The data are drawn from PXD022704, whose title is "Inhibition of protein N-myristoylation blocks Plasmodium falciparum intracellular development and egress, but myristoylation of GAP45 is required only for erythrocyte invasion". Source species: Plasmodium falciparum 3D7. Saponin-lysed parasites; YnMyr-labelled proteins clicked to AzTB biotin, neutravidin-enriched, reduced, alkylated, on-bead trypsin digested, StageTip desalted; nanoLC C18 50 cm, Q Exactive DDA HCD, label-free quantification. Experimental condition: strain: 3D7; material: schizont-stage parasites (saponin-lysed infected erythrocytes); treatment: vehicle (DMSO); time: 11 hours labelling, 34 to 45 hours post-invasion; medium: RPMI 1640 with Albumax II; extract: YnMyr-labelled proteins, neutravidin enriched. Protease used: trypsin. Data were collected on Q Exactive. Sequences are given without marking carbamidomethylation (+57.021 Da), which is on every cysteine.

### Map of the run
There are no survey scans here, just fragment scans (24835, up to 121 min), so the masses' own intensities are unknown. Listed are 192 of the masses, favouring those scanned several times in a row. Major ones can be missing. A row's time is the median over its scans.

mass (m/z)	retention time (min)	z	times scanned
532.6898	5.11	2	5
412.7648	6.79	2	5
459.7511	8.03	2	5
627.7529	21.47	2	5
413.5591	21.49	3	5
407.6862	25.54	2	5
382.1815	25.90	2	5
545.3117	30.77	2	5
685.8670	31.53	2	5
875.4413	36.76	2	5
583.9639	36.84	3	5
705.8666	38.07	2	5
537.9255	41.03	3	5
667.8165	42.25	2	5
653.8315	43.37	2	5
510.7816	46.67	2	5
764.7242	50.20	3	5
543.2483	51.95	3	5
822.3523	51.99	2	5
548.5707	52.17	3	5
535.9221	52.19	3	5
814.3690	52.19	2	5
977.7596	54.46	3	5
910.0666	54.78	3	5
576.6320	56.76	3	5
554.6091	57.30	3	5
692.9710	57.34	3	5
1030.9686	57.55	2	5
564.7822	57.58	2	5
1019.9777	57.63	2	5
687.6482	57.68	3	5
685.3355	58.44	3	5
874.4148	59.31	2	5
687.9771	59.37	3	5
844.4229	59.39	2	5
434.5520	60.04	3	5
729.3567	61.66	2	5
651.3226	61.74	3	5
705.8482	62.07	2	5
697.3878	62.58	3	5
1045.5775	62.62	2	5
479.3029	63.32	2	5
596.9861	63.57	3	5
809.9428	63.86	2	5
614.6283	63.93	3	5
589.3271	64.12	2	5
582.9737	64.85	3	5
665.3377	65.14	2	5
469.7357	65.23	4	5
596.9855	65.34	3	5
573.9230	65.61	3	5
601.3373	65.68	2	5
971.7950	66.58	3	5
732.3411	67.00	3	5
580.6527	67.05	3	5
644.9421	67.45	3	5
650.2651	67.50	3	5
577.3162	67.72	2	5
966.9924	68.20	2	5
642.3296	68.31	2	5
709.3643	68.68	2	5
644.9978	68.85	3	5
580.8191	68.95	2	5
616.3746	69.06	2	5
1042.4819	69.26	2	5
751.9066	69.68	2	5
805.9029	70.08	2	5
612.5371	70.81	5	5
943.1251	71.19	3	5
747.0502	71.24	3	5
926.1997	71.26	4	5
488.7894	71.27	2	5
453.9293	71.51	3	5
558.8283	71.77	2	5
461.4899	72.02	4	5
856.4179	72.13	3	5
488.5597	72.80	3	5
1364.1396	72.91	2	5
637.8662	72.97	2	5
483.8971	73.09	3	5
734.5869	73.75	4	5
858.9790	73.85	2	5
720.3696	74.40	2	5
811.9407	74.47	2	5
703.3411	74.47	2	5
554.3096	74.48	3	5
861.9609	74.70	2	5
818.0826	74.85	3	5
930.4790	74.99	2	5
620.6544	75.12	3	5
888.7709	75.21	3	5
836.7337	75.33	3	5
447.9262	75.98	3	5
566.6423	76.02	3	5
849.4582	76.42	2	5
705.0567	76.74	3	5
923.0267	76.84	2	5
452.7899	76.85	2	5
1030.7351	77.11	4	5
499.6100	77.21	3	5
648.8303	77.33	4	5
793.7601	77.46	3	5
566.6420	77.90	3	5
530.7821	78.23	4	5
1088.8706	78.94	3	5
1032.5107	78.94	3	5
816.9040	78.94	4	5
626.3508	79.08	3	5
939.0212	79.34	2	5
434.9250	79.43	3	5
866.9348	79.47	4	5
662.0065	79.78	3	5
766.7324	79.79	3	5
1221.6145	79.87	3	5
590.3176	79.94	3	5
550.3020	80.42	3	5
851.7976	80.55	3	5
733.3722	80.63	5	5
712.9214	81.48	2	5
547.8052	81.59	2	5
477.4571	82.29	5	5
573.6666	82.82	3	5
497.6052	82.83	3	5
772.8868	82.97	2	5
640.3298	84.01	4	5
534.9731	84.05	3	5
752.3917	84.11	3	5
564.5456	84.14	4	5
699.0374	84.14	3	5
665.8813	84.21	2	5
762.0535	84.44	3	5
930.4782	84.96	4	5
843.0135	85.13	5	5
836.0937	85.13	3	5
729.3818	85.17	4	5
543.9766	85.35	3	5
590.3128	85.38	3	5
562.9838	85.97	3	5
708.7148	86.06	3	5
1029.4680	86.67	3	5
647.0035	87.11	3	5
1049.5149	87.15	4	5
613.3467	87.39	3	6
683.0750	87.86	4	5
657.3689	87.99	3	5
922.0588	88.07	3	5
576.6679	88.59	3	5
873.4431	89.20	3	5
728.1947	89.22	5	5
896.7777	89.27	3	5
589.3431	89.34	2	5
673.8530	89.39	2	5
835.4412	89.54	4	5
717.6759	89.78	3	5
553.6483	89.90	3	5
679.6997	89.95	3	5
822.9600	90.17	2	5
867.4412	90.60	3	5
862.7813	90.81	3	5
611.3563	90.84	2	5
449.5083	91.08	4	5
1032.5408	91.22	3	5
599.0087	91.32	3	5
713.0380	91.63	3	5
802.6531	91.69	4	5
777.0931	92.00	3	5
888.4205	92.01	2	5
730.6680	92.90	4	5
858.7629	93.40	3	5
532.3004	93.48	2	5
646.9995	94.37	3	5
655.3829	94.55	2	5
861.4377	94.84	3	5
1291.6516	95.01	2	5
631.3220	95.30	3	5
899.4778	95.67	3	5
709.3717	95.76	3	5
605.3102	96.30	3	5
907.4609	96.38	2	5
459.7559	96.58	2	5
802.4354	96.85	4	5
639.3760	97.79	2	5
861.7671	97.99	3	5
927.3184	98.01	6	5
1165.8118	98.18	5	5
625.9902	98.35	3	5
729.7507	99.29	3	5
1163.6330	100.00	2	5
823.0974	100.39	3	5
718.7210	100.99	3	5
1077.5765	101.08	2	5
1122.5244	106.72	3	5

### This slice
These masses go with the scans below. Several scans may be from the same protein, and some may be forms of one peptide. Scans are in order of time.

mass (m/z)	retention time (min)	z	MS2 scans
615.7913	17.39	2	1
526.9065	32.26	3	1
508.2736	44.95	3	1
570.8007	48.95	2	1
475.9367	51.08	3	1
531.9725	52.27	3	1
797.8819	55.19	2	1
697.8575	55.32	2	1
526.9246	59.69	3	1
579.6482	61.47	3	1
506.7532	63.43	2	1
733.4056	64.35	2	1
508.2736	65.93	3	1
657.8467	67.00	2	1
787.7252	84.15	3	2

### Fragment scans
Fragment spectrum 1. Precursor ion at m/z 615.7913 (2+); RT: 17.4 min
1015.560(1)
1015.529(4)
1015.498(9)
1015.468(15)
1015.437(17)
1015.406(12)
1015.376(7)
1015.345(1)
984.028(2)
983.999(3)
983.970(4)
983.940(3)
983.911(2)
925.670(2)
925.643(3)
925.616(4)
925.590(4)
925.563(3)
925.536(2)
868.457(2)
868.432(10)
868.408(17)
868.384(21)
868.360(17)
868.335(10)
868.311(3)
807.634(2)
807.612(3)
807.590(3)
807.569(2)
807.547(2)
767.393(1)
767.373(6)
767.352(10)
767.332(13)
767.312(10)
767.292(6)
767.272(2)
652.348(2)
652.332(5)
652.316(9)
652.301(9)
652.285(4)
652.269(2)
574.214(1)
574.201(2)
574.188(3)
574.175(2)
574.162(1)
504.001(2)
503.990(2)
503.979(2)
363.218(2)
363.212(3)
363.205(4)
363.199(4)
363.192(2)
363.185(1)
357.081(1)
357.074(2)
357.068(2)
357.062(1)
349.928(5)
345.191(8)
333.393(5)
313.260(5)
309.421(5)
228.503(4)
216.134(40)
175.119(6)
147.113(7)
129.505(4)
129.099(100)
Interpreted peaks:
mz,ion
147.113,y1
216.134,b2
345.191,b3-H2O
363.205,b3
652.301,y6
767.332,y7
868.384,y8
1015.437,y9
Putative IDs: {"SKFTN[+0.9840]GNNYGK": "95%"}
Protein: Calcium-dependent protein kinase 1 (CDPK1, P62344)

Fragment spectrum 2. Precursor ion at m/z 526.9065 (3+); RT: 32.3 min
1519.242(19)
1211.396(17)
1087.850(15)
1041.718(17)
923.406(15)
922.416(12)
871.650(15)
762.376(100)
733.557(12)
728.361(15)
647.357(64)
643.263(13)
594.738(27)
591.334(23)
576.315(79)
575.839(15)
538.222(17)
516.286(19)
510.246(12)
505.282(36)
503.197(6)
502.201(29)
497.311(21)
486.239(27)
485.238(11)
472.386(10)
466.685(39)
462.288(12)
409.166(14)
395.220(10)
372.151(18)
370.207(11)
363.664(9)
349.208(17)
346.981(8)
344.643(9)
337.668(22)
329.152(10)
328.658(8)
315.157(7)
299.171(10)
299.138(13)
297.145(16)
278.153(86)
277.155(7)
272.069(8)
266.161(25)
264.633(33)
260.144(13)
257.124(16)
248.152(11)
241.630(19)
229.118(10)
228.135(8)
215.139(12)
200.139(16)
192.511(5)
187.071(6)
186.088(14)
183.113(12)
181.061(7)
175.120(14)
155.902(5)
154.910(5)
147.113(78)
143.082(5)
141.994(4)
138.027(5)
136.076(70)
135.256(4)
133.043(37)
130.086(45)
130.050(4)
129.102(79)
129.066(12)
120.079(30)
Interpreted peaks:
mz,ion
120.079,Imm-F
129.102,y1-H2O
130.086,y1-NH3
133.043,Imm-C(cam)
143.082,internal AA
147.113,y1
186.088,internal AN
187.071,internal DA
200.139,internal NI-CO
228.135,internal NI
248.152,b2-H2O
257.124,internal AAN
260.144,y2-H2O
264.633,b4²⁺
266.161,b2
278.153,y2
299.171,internal ANI
329.152,b5²⁺
370.207,internal AANI
372.151,internal DAAN
395.220,b3-H2O
409.166,b6²⁺
466.685,b7²⁺
502.201,b8²⁺
505.282,y4
510.246,b4-H2O
576.315,y5
594.738,b10²⁺
647.357,y6
762.376,y7
922.416,y8
Putative IDs: {"HKFDECDAANIMK": "99%"}
Protein: Calcium-dependent protein kinase 1 (CDPK1, P62344)

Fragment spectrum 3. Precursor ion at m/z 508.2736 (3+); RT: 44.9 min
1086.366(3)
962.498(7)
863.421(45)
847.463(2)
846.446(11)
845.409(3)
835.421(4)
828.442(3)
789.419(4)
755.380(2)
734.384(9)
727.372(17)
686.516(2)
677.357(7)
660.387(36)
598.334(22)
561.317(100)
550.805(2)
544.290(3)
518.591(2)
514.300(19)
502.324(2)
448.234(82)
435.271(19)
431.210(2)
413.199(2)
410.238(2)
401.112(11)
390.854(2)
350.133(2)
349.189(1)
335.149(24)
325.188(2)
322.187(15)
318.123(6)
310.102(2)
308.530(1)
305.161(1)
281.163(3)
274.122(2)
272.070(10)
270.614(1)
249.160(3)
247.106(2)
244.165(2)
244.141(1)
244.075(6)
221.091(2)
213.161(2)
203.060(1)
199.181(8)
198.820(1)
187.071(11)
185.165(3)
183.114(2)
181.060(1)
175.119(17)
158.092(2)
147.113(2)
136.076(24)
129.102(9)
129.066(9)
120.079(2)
Interpreted peaks:
mz,ion
129.066,internal GA
136.076,Imm-Y
158.092,y1-NH3
175.119,y1
185.165,internal VL-CO
187.071,internal GE
213.161,internal VL
221.091,internal YG
274.122,internal LC
281.163,y4²⁺
318.123,y2-NH3
322.187,y5-NH3²⁺
335.149,y2
350.133,internal YGE
431.210,y3-NH3
448.234,y3
514.300,b6
544.290,y4-NH3
561.317,y4
660.387,y5
677.357,b7
734.384,b8
789.419,y6
828.442,y7-H2O
845.409,b9-H2O
846.446,y7
863.421,b9
962.498,b10
Putative IDs: {"KLGSGAYGEVLLCR": "99%"}
Protein: Calcium-dependent protein kinase 1 (CDPK1, P62344)

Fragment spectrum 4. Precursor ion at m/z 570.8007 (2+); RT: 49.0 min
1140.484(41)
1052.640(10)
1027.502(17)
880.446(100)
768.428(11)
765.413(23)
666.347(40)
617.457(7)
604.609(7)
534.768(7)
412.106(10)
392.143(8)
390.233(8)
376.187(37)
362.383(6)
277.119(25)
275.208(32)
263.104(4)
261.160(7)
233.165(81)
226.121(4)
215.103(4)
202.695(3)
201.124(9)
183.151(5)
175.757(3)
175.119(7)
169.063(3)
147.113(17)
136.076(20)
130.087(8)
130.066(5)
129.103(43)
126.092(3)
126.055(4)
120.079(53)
Interpreted peaks:
mz,ion
120.079,Imm-F
129.103,y1-H2O
130.087,y1-NH3
147.113,y1
215.103,internal DV
233.165,a2
261.160,b2
263.104,internal FD
275.208,y2
277.119,internal FE
376.187,b3
390.233,y3
392.143,internal FED
666.347,y5
765.413,y6
880.446,y7
1027.502,y8
Putative IDs: {"LFDVFEDKK": "99%"}
Protein: Calcium-dependent protein kinase 1 (CDPK1, P62344)

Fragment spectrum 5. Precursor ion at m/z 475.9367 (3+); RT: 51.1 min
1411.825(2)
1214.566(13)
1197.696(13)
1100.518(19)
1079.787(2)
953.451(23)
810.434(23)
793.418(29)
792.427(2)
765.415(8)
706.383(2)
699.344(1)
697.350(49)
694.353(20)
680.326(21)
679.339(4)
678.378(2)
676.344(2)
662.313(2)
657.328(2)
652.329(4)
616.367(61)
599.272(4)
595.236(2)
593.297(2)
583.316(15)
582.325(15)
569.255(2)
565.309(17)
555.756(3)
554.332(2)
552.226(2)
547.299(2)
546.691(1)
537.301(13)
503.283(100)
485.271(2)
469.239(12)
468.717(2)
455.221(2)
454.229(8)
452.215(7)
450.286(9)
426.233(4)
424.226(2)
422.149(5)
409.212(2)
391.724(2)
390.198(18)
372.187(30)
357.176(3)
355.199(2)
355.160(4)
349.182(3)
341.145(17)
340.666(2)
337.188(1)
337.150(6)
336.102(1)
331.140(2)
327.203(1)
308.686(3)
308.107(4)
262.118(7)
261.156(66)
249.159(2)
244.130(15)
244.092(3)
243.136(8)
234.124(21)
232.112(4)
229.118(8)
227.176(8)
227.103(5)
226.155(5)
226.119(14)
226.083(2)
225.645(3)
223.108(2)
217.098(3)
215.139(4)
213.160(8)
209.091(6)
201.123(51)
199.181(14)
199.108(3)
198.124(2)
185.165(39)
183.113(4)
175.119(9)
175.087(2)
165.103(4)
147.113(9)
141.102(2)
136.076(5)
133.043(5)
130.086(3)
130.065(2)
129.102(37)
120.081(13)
Interpreted peaks:
mz,ion
129.102,y1-H2O
130.086,y1-NH3
147.113,y1
199.108,internal PE-CO
199.181,internal IL-CO
201.123,a2
209.091,internal PE-H2O
226.083,internal EN-H2O
226.155,internal KP
227.103,internal PE
227.176,internal IL
229.118,b2
243.136,y4-H2O²⁺
244.092,internal EN
244.130,y2-NH3
261.156,y2
308.686,y5²⁺
337.188,internal KPE-H2O
340.666,b6-NH3²⁺
341.145,internal PEN
349.182,b6²⁺
355.199,internal KPE
357.176,internal ENI
372.187,y3-H2O
390.198,y3
454.229,internal PENI
469.239,internal KPEN
485.271,y4-H2O
503.283,y4
616.367,y5
679.339,b6-H2O
680.326,b6-NH3
697.350,b6
792.427,b7-H2O
793.418,b7-NH3
810.434,b7
1197.696,y10
Putative IDs: {"DIKPENILLENK": "99%"}
Protein: Calcium-dependent protein kinase 1 (CDPK1, P62344)
Probably co-isolated: LVNFCVEDFKR (3+, m/z 476.24): y1 175.119, b2 213.160, b3 327.203, y3 450.286, y4 565.309, y5 694.353, y7 953.451, y8 1100.518, y9 1214.566

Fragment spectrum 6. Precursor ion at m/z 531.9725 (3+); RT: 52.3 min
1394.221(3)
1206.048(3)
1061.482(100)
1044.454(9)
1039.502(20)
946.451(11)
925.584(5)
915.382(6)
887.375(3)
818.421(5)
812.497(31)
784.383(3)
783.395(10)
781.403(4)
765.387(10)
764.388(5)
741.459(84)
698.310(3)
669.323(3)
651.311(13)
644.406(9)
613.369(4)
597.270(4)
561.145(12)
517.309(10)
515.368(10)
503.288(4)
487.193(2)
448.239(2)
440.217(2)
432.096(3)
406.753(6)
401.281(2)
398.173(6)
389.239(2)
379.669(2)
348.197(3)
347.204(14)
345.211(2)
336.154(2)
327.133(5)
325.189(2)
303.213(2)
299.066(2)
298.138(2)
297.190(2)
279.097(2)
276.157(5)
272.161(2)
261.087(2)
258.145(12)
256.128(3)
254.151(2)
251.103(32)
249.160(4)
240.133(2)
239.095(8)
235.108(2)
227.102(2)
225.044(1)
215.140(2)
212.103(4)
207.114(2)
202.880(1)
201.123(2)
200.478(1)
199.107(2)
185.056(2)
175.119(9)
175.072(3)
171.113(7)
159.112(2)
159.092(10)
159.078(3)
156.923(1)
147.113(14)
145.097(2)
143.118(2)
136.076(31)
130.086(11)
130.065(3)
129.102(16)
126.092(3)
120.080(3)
Interpreted peaks:
mz,ion
129.102,y1-H2O
130.086,y1-NH3
136.076,Imm-Y
143.118,a2
147.113,y1
171.113,b2
254.151,b3-H2O
272.161,b3
298.138,internal APE
303.213,y2
325.189,b4-H2O
336.154,internal TAY
398.173,internal AYY
406.753,y7²⁺
440.217,internal YYI
515.368,y4
644.406,y5
651.311,b6-H2O
669.323,b6
741.459,y6
764.388,b7-H2O
812.497,y7
925.584,y8
Putative IDs: {"LGTAYYIAPEVLRK": "99%"}
Protein: Calcium-dependent protein kinase 1 (CDPK1, P62344)

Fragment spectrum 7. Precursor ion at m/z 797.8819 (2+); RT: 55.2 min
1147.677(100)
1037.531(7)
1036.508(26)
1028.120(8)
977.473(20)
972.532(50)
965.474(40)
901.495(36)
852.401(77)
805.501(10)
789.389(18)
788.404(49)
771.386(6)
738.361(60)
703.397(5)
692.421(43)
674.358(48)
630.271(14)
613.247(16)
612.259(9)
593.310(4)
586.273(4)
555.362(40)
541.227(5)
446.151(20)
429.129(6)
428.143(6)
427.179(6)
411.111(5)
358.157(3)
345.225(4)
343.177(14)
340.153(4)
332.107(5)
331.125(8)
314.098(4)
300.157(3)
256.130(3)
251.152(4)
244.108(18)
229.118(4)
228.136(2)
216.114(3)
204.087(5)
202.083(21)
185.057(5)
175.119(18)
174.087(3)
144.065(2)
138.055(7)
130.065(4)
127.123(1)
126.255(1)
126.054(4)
Interpreted peaks:
mz,ion
174.087,a2
175.119,y1
185.057,b2-NH3
202.083,b2
300.157,internal DLA
314.098,b3-NH3
331.125,b3
332.107,internal SED
428.143,b4-H2O
429.129,b4-NH3
446.151,b4
541.227,b5-H2O
612.259,b6-H2O
613.247,b6-NH3
630.271,b6
674.358,y6-CH4SO
738.361,y6
788.404,y7-CH4SO
852.401,y7
965.474,y8
1036.508,y9
Putative IDs: {"NSEDLAINPGM[+15.9949]YVR": "95%"}
Protein: Calcium-dependent protein kinase 1 (CDPK1, P62344)

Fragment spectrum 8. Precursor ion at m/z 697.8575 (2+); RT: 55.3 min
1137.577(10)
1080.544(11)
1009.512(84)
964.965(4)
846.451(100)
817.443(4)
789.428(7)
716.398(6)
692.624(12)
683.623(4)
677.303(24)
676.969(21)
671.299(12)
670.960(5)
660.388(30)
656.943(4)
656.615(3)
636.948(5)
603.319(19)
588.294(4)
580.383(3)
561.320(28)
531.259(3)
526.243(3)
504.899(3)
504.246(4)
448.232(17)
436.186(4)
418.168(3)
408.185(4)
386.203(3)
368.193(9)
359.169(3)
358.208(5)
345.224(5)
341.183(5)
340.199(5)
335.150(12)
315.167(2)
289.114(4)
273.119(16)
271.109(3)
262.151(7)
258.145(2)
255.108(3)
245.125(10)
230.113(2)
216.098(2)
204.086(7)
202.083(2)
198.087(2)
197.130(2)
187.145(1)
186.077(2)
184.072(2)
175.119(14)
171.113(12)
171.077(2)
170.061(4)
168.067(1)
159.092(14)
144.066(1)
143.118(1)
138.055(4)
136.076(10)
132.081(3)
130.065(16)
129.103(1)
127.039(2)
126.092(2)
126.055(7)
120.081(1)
Compared with scan 3, the neutral mass is about 128.10 Da lighter. Shared peaks include that scan's y1, y2, y3, y4, y5, y6 and y7. Moved by the same mass: scan 3's b6 to 386.203 (b5 here).
Interpreted peaks:
mz,ion
136.076,Imm-Y
143.118,a2
171.113,b2
175.119,y1
184.072,internal GSG-H2O
198.087,internal SGA-H2O
202.083,internal GSG
216.098,internal SGA
258.145,b3
273.119,internal GSGA
315.167,b4
335.150,y2
358.208,a5
368.193,b5-H2O
386.203,b5
448.232,y3
531.259,b6-H2O
561.320,y4
660.388,y5
789.428,y6
846.451,y7
1009.512,y8
1080.544,y9
1137.577,y10
Putative IDs: {"LGSGAYGEVLLCR": "99%"}
Protein: Calcium-dependent protein kinase 1 (CDPK1, P62344)

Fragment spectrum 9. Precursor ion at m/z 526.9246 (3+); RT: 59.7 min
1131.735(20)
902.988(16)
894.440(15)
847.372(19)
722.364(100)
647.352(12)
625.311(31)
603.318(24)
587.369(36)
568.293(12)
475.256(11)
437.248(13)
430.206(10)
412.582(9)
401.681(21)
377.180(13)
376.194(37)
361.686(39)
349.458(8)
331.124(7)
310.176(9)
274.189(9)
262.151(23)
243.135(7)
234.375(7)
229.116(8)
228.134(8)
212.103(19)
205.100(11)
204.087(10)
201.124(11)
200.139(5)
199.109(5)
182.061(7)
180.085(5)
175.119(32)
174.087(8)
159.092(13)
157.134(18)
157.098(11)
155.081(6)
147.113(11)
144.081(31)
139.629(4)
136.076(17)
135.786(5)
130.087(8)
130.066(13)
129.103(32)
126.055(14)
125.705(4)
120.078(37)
Against scan 7, this peptide measures about 16.00 Da lighter. Recurring here: that scan's b3 and y1. Shifted by that mass: scan 7's y6 to 722.364.
Interpreted peaks:
mz,ion
136.076,Imm-Y
174.087,a2
175.119,y1
274.189,y2
331.124,b3
361.686,y6²⁺
437.248,y3
475.256,y8²⁺
568.293,y4
625.311,y5
722.364,y6
Putative IDs: {"NSEDLAINPGMYVR": "99%"}
Protein: Calcium-dependent protein kinase 1 (CDPK1, P62344)

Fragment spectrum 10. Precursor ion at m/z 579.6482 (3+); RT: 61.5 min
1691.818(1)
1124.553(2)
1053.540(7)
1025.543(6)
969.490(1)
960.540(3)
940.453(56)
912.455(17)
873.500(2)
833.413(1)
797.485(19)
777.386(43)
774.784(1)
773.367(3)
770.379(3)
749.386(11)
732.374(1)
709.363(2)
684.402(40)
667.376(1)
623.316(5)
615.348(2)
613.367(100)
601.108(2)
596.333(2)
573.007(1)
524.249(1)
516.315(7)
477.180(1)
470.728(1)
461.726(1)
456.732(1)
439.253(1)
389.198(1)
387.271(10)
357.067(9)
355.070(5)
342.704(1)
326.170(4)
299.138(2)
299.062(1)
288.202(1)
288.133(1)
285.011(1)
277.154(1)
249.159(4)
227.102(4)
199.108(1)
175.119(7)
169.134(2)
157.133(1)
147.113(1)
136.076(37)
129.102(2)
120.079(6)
Interpreted peaks:
mz,ion
136.076,Imm-Y
175.119,y1
199.108,internal PE-CO
227.102,internal PE
249.159,internal YI-CO
277.154,internal YI
288.202,y2
326.170,internal PEV
342.704,y6²⁺
387.271,y3
389.198,b7²⁺
439.253,internal PEVL
461.726,b8-H2O²⁺
470.728,b8²⁺
516.315,y4
596.333,y5-NH3
613.367,y5
667.376,y6-NH3
684.402,y6
749.386,a7
777.386,b7
797.485,y7
912.455,a8
940.453,b8
960.540,y8
1025.543,a9
1053.540,b9
1124.553,b10
Putative IDs: {"DRLGTAYYIAPEVLR": "99%"}
Protein: Calcium-dependent protein kinase 1 (CDPK1, P62344)

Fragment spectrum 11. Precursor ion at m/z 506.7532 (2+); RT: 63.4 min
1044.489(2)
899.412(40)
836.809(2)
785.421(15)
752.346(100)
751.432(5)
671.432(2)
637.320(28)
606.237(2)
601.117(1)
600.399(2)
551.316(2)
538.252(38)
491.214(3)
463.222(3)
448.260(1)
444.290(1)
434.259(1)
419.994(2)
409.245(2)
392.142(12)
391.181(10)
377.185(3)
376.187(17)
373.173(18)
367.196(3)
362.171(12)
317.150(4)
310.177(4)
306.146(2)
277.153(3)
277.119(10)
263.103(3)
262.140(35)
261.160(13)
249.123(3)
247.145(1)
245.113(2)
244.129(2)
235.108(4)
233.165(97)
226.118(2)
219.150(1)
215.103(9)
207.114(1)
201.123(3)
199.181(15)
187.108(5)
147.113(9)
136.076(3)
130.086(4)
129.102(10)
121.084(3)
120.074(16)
Compared with scan 4, the neutral mass is about 128.10 Da lighter. Shared peaks include scan 4's b2, b3 and y1. Shifted by that mass: that scan's y3 to 262.140 (y2 here), y5 to 538.252 (y4 here), y6 to 637.320 (y5 here), y7 to 752.346 (y6 here), y8 to 899.412 (y7 here).
Interpreted peaks:
mz,ion
129.102,y1-H2O
130.086,y1-NH3
147.113,y1
187.108,internal DV-CO
215.103,internal DV
219.150,internal VF-CO
233.165,a2
235.108,internal FD-CO
244.129,y2-H2O
245.113,y2-NH3
247.145,internal VF
249.123,internal FE-CO
261.160,b2
262.140,y2
263.103,internal FD
277.119,internal FE
362.171,internal FDV
373.173,y3-H2O
376.187,b3
391.181,y3
392.142,internal FED
491.214,internal DVFE
538.252,y4
637.320,y5
752.346,y6
899.412,y7
Putative IDs: {"LFDVFEDK": "99%"}
Protein: Calcium-dependent protein kinase 1 (CDPK1, P62344)

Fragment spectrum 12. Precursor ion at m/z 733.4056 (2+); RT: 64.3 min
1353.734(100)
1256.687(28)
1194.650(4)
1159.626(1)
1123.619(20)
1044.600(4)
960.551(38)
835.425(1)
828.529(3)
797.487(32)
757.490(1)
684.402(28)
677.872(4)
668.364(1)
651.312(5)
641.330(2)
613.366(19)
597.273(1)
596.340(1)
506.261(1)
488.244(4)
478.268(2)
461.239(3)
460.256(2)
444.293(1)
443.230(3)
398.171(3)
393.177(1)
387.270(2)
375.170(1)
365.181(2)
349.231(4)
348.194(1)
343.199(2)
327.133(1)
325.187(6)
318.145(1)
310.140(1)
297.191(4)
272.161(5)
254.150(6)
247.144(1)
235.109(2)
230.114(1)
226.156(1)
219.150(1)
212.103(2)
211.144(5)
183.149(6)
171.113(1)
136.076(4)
Against scan 6, the neutral mass is about 128.10 Da lighter. The peaks in common include that scan's b2 and b3. Shifted by that mass: scan 6's y4 to 387.270 (y3 here), y6 to 613.366 (y5 here), y7 to 684.402 (y6 here), y8 to 797.487 (y7 here).
Interpreted peaks:
mz,ion
136.076,Imm-Y
171.113,b2
212.103,internal GTA-H2O
230.114,internal GTA
235.109,internal AY
254.150,b3-H2O
272.161,b3
325.187,b4-H2O
327.133,internal YY
343.199,b4
348.194,internal YIA
387.270,y3
393.177,internal GTAY
398.171,internal AYY
478.268,a5
506.261,b5
596.340,y5-NH3
613.366,y5
651.312,b6-H2O
684.402,y6
797.487,y7
960.551,y8
1123.619,y9
1194.650,y10
Putative IDs: {"LGTAYYIAPEVLR": "99%"}
Protein: Calcium-dependent protein kinase 1 (CDPK1, P62344)
Probably co-isolated: IPPDSEATLVLVGR (2+, m/z 733.91): b2 211.144, y4 444.293, y7 757.490, y8 828.529, y10 1044.600, y11 1159.626, y12 1256.687, y13 1353.734

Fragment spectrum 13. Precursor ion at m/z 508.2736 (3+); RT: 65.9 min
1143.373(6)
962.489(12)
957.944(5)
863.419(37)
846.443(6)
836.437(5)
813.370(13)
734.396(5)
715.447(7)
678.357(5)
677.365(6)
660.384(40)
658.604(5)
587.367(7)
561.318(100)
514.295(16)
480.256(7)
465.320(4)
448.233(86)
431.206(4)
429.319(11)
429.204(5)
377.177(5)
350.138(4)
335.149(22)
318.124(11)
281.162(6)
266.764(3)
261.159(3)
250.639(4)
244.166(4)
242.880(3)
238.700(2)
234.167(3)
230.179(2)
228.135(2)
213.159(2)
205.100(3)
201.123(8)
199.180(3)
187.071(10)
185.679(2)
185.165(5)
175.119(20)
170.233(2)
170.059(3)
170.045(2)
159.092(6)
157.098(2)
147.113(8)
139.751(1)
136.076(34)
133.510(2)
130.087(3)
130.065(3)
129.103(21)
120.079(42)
The same precursor as scan 3, but 21 min later. Shared peaks include scan 3's b10, y1, y2, y3, y4, y4²⁺, y5 and y7.
Interpreted peaks:
mz,ion
136.076,Imm-Y
175.119,y1
185.165,internal VL-CO
187.071,internal GE
213.159,internal VL
281.162,y4²⁺
318.124,y2-NH3
335.149,y2
431.206,y3-NH3
448.233,y3
514.295,b6
561.318,y4
660.384,y5
677.365,b7
734.396,b8
846.443,y7
863.419,b9
962.489,b10
Putative IDs: {"KLGSGAYGEVLLCR": "99%"}
Protein: Calcium-dependent protein kinase 1 (CDPK1, P62344)

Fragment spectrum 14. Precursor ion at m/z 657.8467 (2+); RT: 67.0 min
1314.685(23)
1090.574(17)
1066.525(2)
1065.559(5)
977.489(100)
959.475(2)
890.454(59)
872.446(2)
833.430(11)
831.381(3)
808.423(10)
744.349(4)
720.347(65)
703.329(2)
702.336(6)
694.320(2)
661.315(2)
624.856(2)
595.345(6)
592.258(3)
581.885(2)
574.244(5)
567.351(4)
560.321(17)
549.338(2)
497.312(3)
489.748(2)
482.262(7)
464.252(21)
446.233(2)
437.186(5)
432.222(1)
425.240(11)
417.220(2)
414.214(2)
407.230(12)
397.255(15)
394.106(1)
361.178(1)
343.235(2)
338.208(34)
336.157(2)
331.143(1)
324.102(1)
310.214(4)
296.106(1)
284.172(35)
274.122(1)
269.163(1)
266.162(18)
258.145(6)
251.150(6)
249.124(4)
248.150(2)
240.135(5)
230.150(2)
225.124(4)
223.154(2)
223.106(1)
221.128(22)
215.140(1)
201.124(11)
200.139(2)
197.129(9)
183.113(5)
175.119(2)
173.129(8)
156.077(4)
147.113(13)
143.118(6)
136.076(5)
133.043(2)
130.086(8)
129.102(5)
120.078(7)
Interpreted peaks:
mz,ion
129.102,y1-H2O
130.086,y1-NH3
133.043,Imm-C(cam)
136.076,Imm-Y
147.113,y1
173.129,internal LS-CO
183.113,internal LS-H2O
197.129,a2
201.124,internal LS
223.154,internal LH-CO
225.124,b2
240.135,internal LSG-H2O
251.150,internal LH
258.145,internal LSG
266.162,y2-H2O
274.122,internal IC
284.172,y2
296.106,internal CY-CO
310.214,a3
324.102,internal CY
331.143,internal GIC
338.208,b3
397.255,y3
407.230,b4-H2O
414.214,internal YLH
417.220,y6²⁺
425.240,b4
437.186,internal ICY
464.252,b5-H2O
482.262,b5
560.321,y4
567.351,a6
574.244,internal CYLH
595.345,b6
703.329,y5-NH3
720.347,y5
833.430,y6
890.454,y7
959.475,y8-H2O
977.489,y8
1090.574,y9
1314.685,prec
Putative IDs: {"[-17.0265]-QILSGICYLHK": "99%"}
Protein: Calcium-dependent protein kinase 1 (CDPK1, P62344)

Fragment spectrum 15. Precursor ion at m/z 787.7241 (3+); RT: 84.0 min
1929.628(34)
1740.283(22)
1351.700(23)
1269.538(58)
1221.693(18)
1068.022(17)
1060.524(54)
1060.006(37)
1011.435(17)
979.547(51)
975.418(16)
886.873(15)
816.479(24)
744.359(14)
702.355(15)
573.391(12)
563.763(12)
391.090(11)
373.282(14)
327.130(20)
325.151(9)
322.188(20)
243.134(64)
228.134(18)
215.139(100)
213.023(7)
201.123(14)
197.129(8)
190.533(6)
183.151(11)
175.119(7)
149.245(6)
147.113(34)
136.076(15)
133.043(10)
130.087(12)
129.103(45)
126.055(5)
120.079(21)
Interpreted peaks:
mz,ion
129.103,y1-H2O
130.087,y1-NH3
133.043,Imm-C(cam)
136.076,Imm-Y
147.113,y1
201.123,internal IS
215.139,a2
243.134,b2
373.282,y3
391.090,internal CDD
573.391,y5
816.479,y7
979.547,y8
1060.006,y17²⁺
1221.693,y10
1269.538,b10
Putative IDs: {"IECDDKIHEEIYNEISLLK": "90%"}
Protein: Calcium-dependent protein kinase 1 (CDPK1, P62344)

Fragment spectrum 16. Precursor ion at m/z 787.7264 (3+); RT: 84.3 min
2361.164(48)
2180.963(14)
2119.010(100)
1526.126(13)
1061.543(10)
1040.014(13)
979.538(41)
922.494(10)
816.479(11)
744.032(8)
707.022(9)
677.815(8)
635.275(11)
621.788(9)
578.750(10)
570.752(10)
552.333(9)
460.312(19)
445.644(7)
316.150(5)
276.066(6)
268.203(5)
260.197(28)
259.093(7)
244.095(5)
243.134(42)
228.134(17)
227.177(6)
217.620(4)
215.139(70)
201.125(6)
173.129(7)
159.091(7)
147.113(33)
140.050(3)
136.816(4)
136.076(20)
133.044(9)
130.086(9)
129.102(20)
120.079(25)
The same precursor as scan 15 and at about the same time. Shared peaks include that scan's b2, y1, y7 and y8.
Interpreted peaks:
mz,ion
129.102,y1-H2O
130.086,y1-NH3
133.044,Imm-C(cam)
136.076,Imm-Y
147.113,y1
173.129,internal IS-CO
201.125,internal IS
215.139,a2
227.177,internal LL
243.134,b2
244.095,internal NE
259.093,internal EE
260.197,y2
276.066,internal CD
460.312,y4
570.752,b9²⁺
635.275,b10²⁺
816.479,y7
922.494,y15²⁺
979.538,y8
2361.164,prec
Putative IDs: {"IECDDKIHEEIYNEISLLK": "99%"}
Protein: Calcium-dependent protein kinase 1 (CDPK1, P62344)

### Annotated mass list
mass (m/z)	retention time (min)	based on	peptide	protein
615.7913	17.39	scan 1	SKFTN[+0.9840]GNNYGK	CDPK1
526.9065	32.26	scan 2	HKFDECDAANIMK	CDPK1
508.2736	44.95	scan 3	KLGSGAYGEVLLCR	CDPK1
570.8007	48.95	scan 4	LFDVFEDKK	CDPK1
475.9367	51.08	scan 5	DIKPENILLENK	CDPK1
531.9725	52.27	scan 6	LGTAYYIAPEVLRK	CDPK1
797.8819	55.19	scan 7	NSEDLAINPGM[+15.9949]YVR	CDPK1
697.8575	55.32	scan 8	LGSGAYGEVLLCR	CDPK1
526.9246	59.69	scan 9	NSEDLAINPGMYVR	CDPK1
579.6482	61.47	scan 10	DRLGTAYYIAPEVLR	CDPK1
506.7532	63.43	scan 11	LFDVFEDK	CDPK1
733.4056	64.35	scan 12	LGTAYYIAPEVLR	CDPK1
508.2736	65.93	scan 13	KLGSGAYGEVLLCR	CDPK1
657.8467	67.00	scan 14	[-17.0265]-QILSGICYLHK	CDPK1
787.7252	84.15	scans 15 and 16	IECDDKIHEEIYNEISLLK	CDPK1

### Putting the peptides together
- Scans 1, 2, 3, 4, 5, 6, 7, 8, 9, 10, 11, 12, 13, 14, 15 and 16: 13 peptides of Calcium-dependent protein kinase 1 (CDPK1, P62344). These scans cover residues 17-27, 33-46, 61-74, 103-121, 131-139, 161-184, 191-202 and 227-242 of its 524 residues.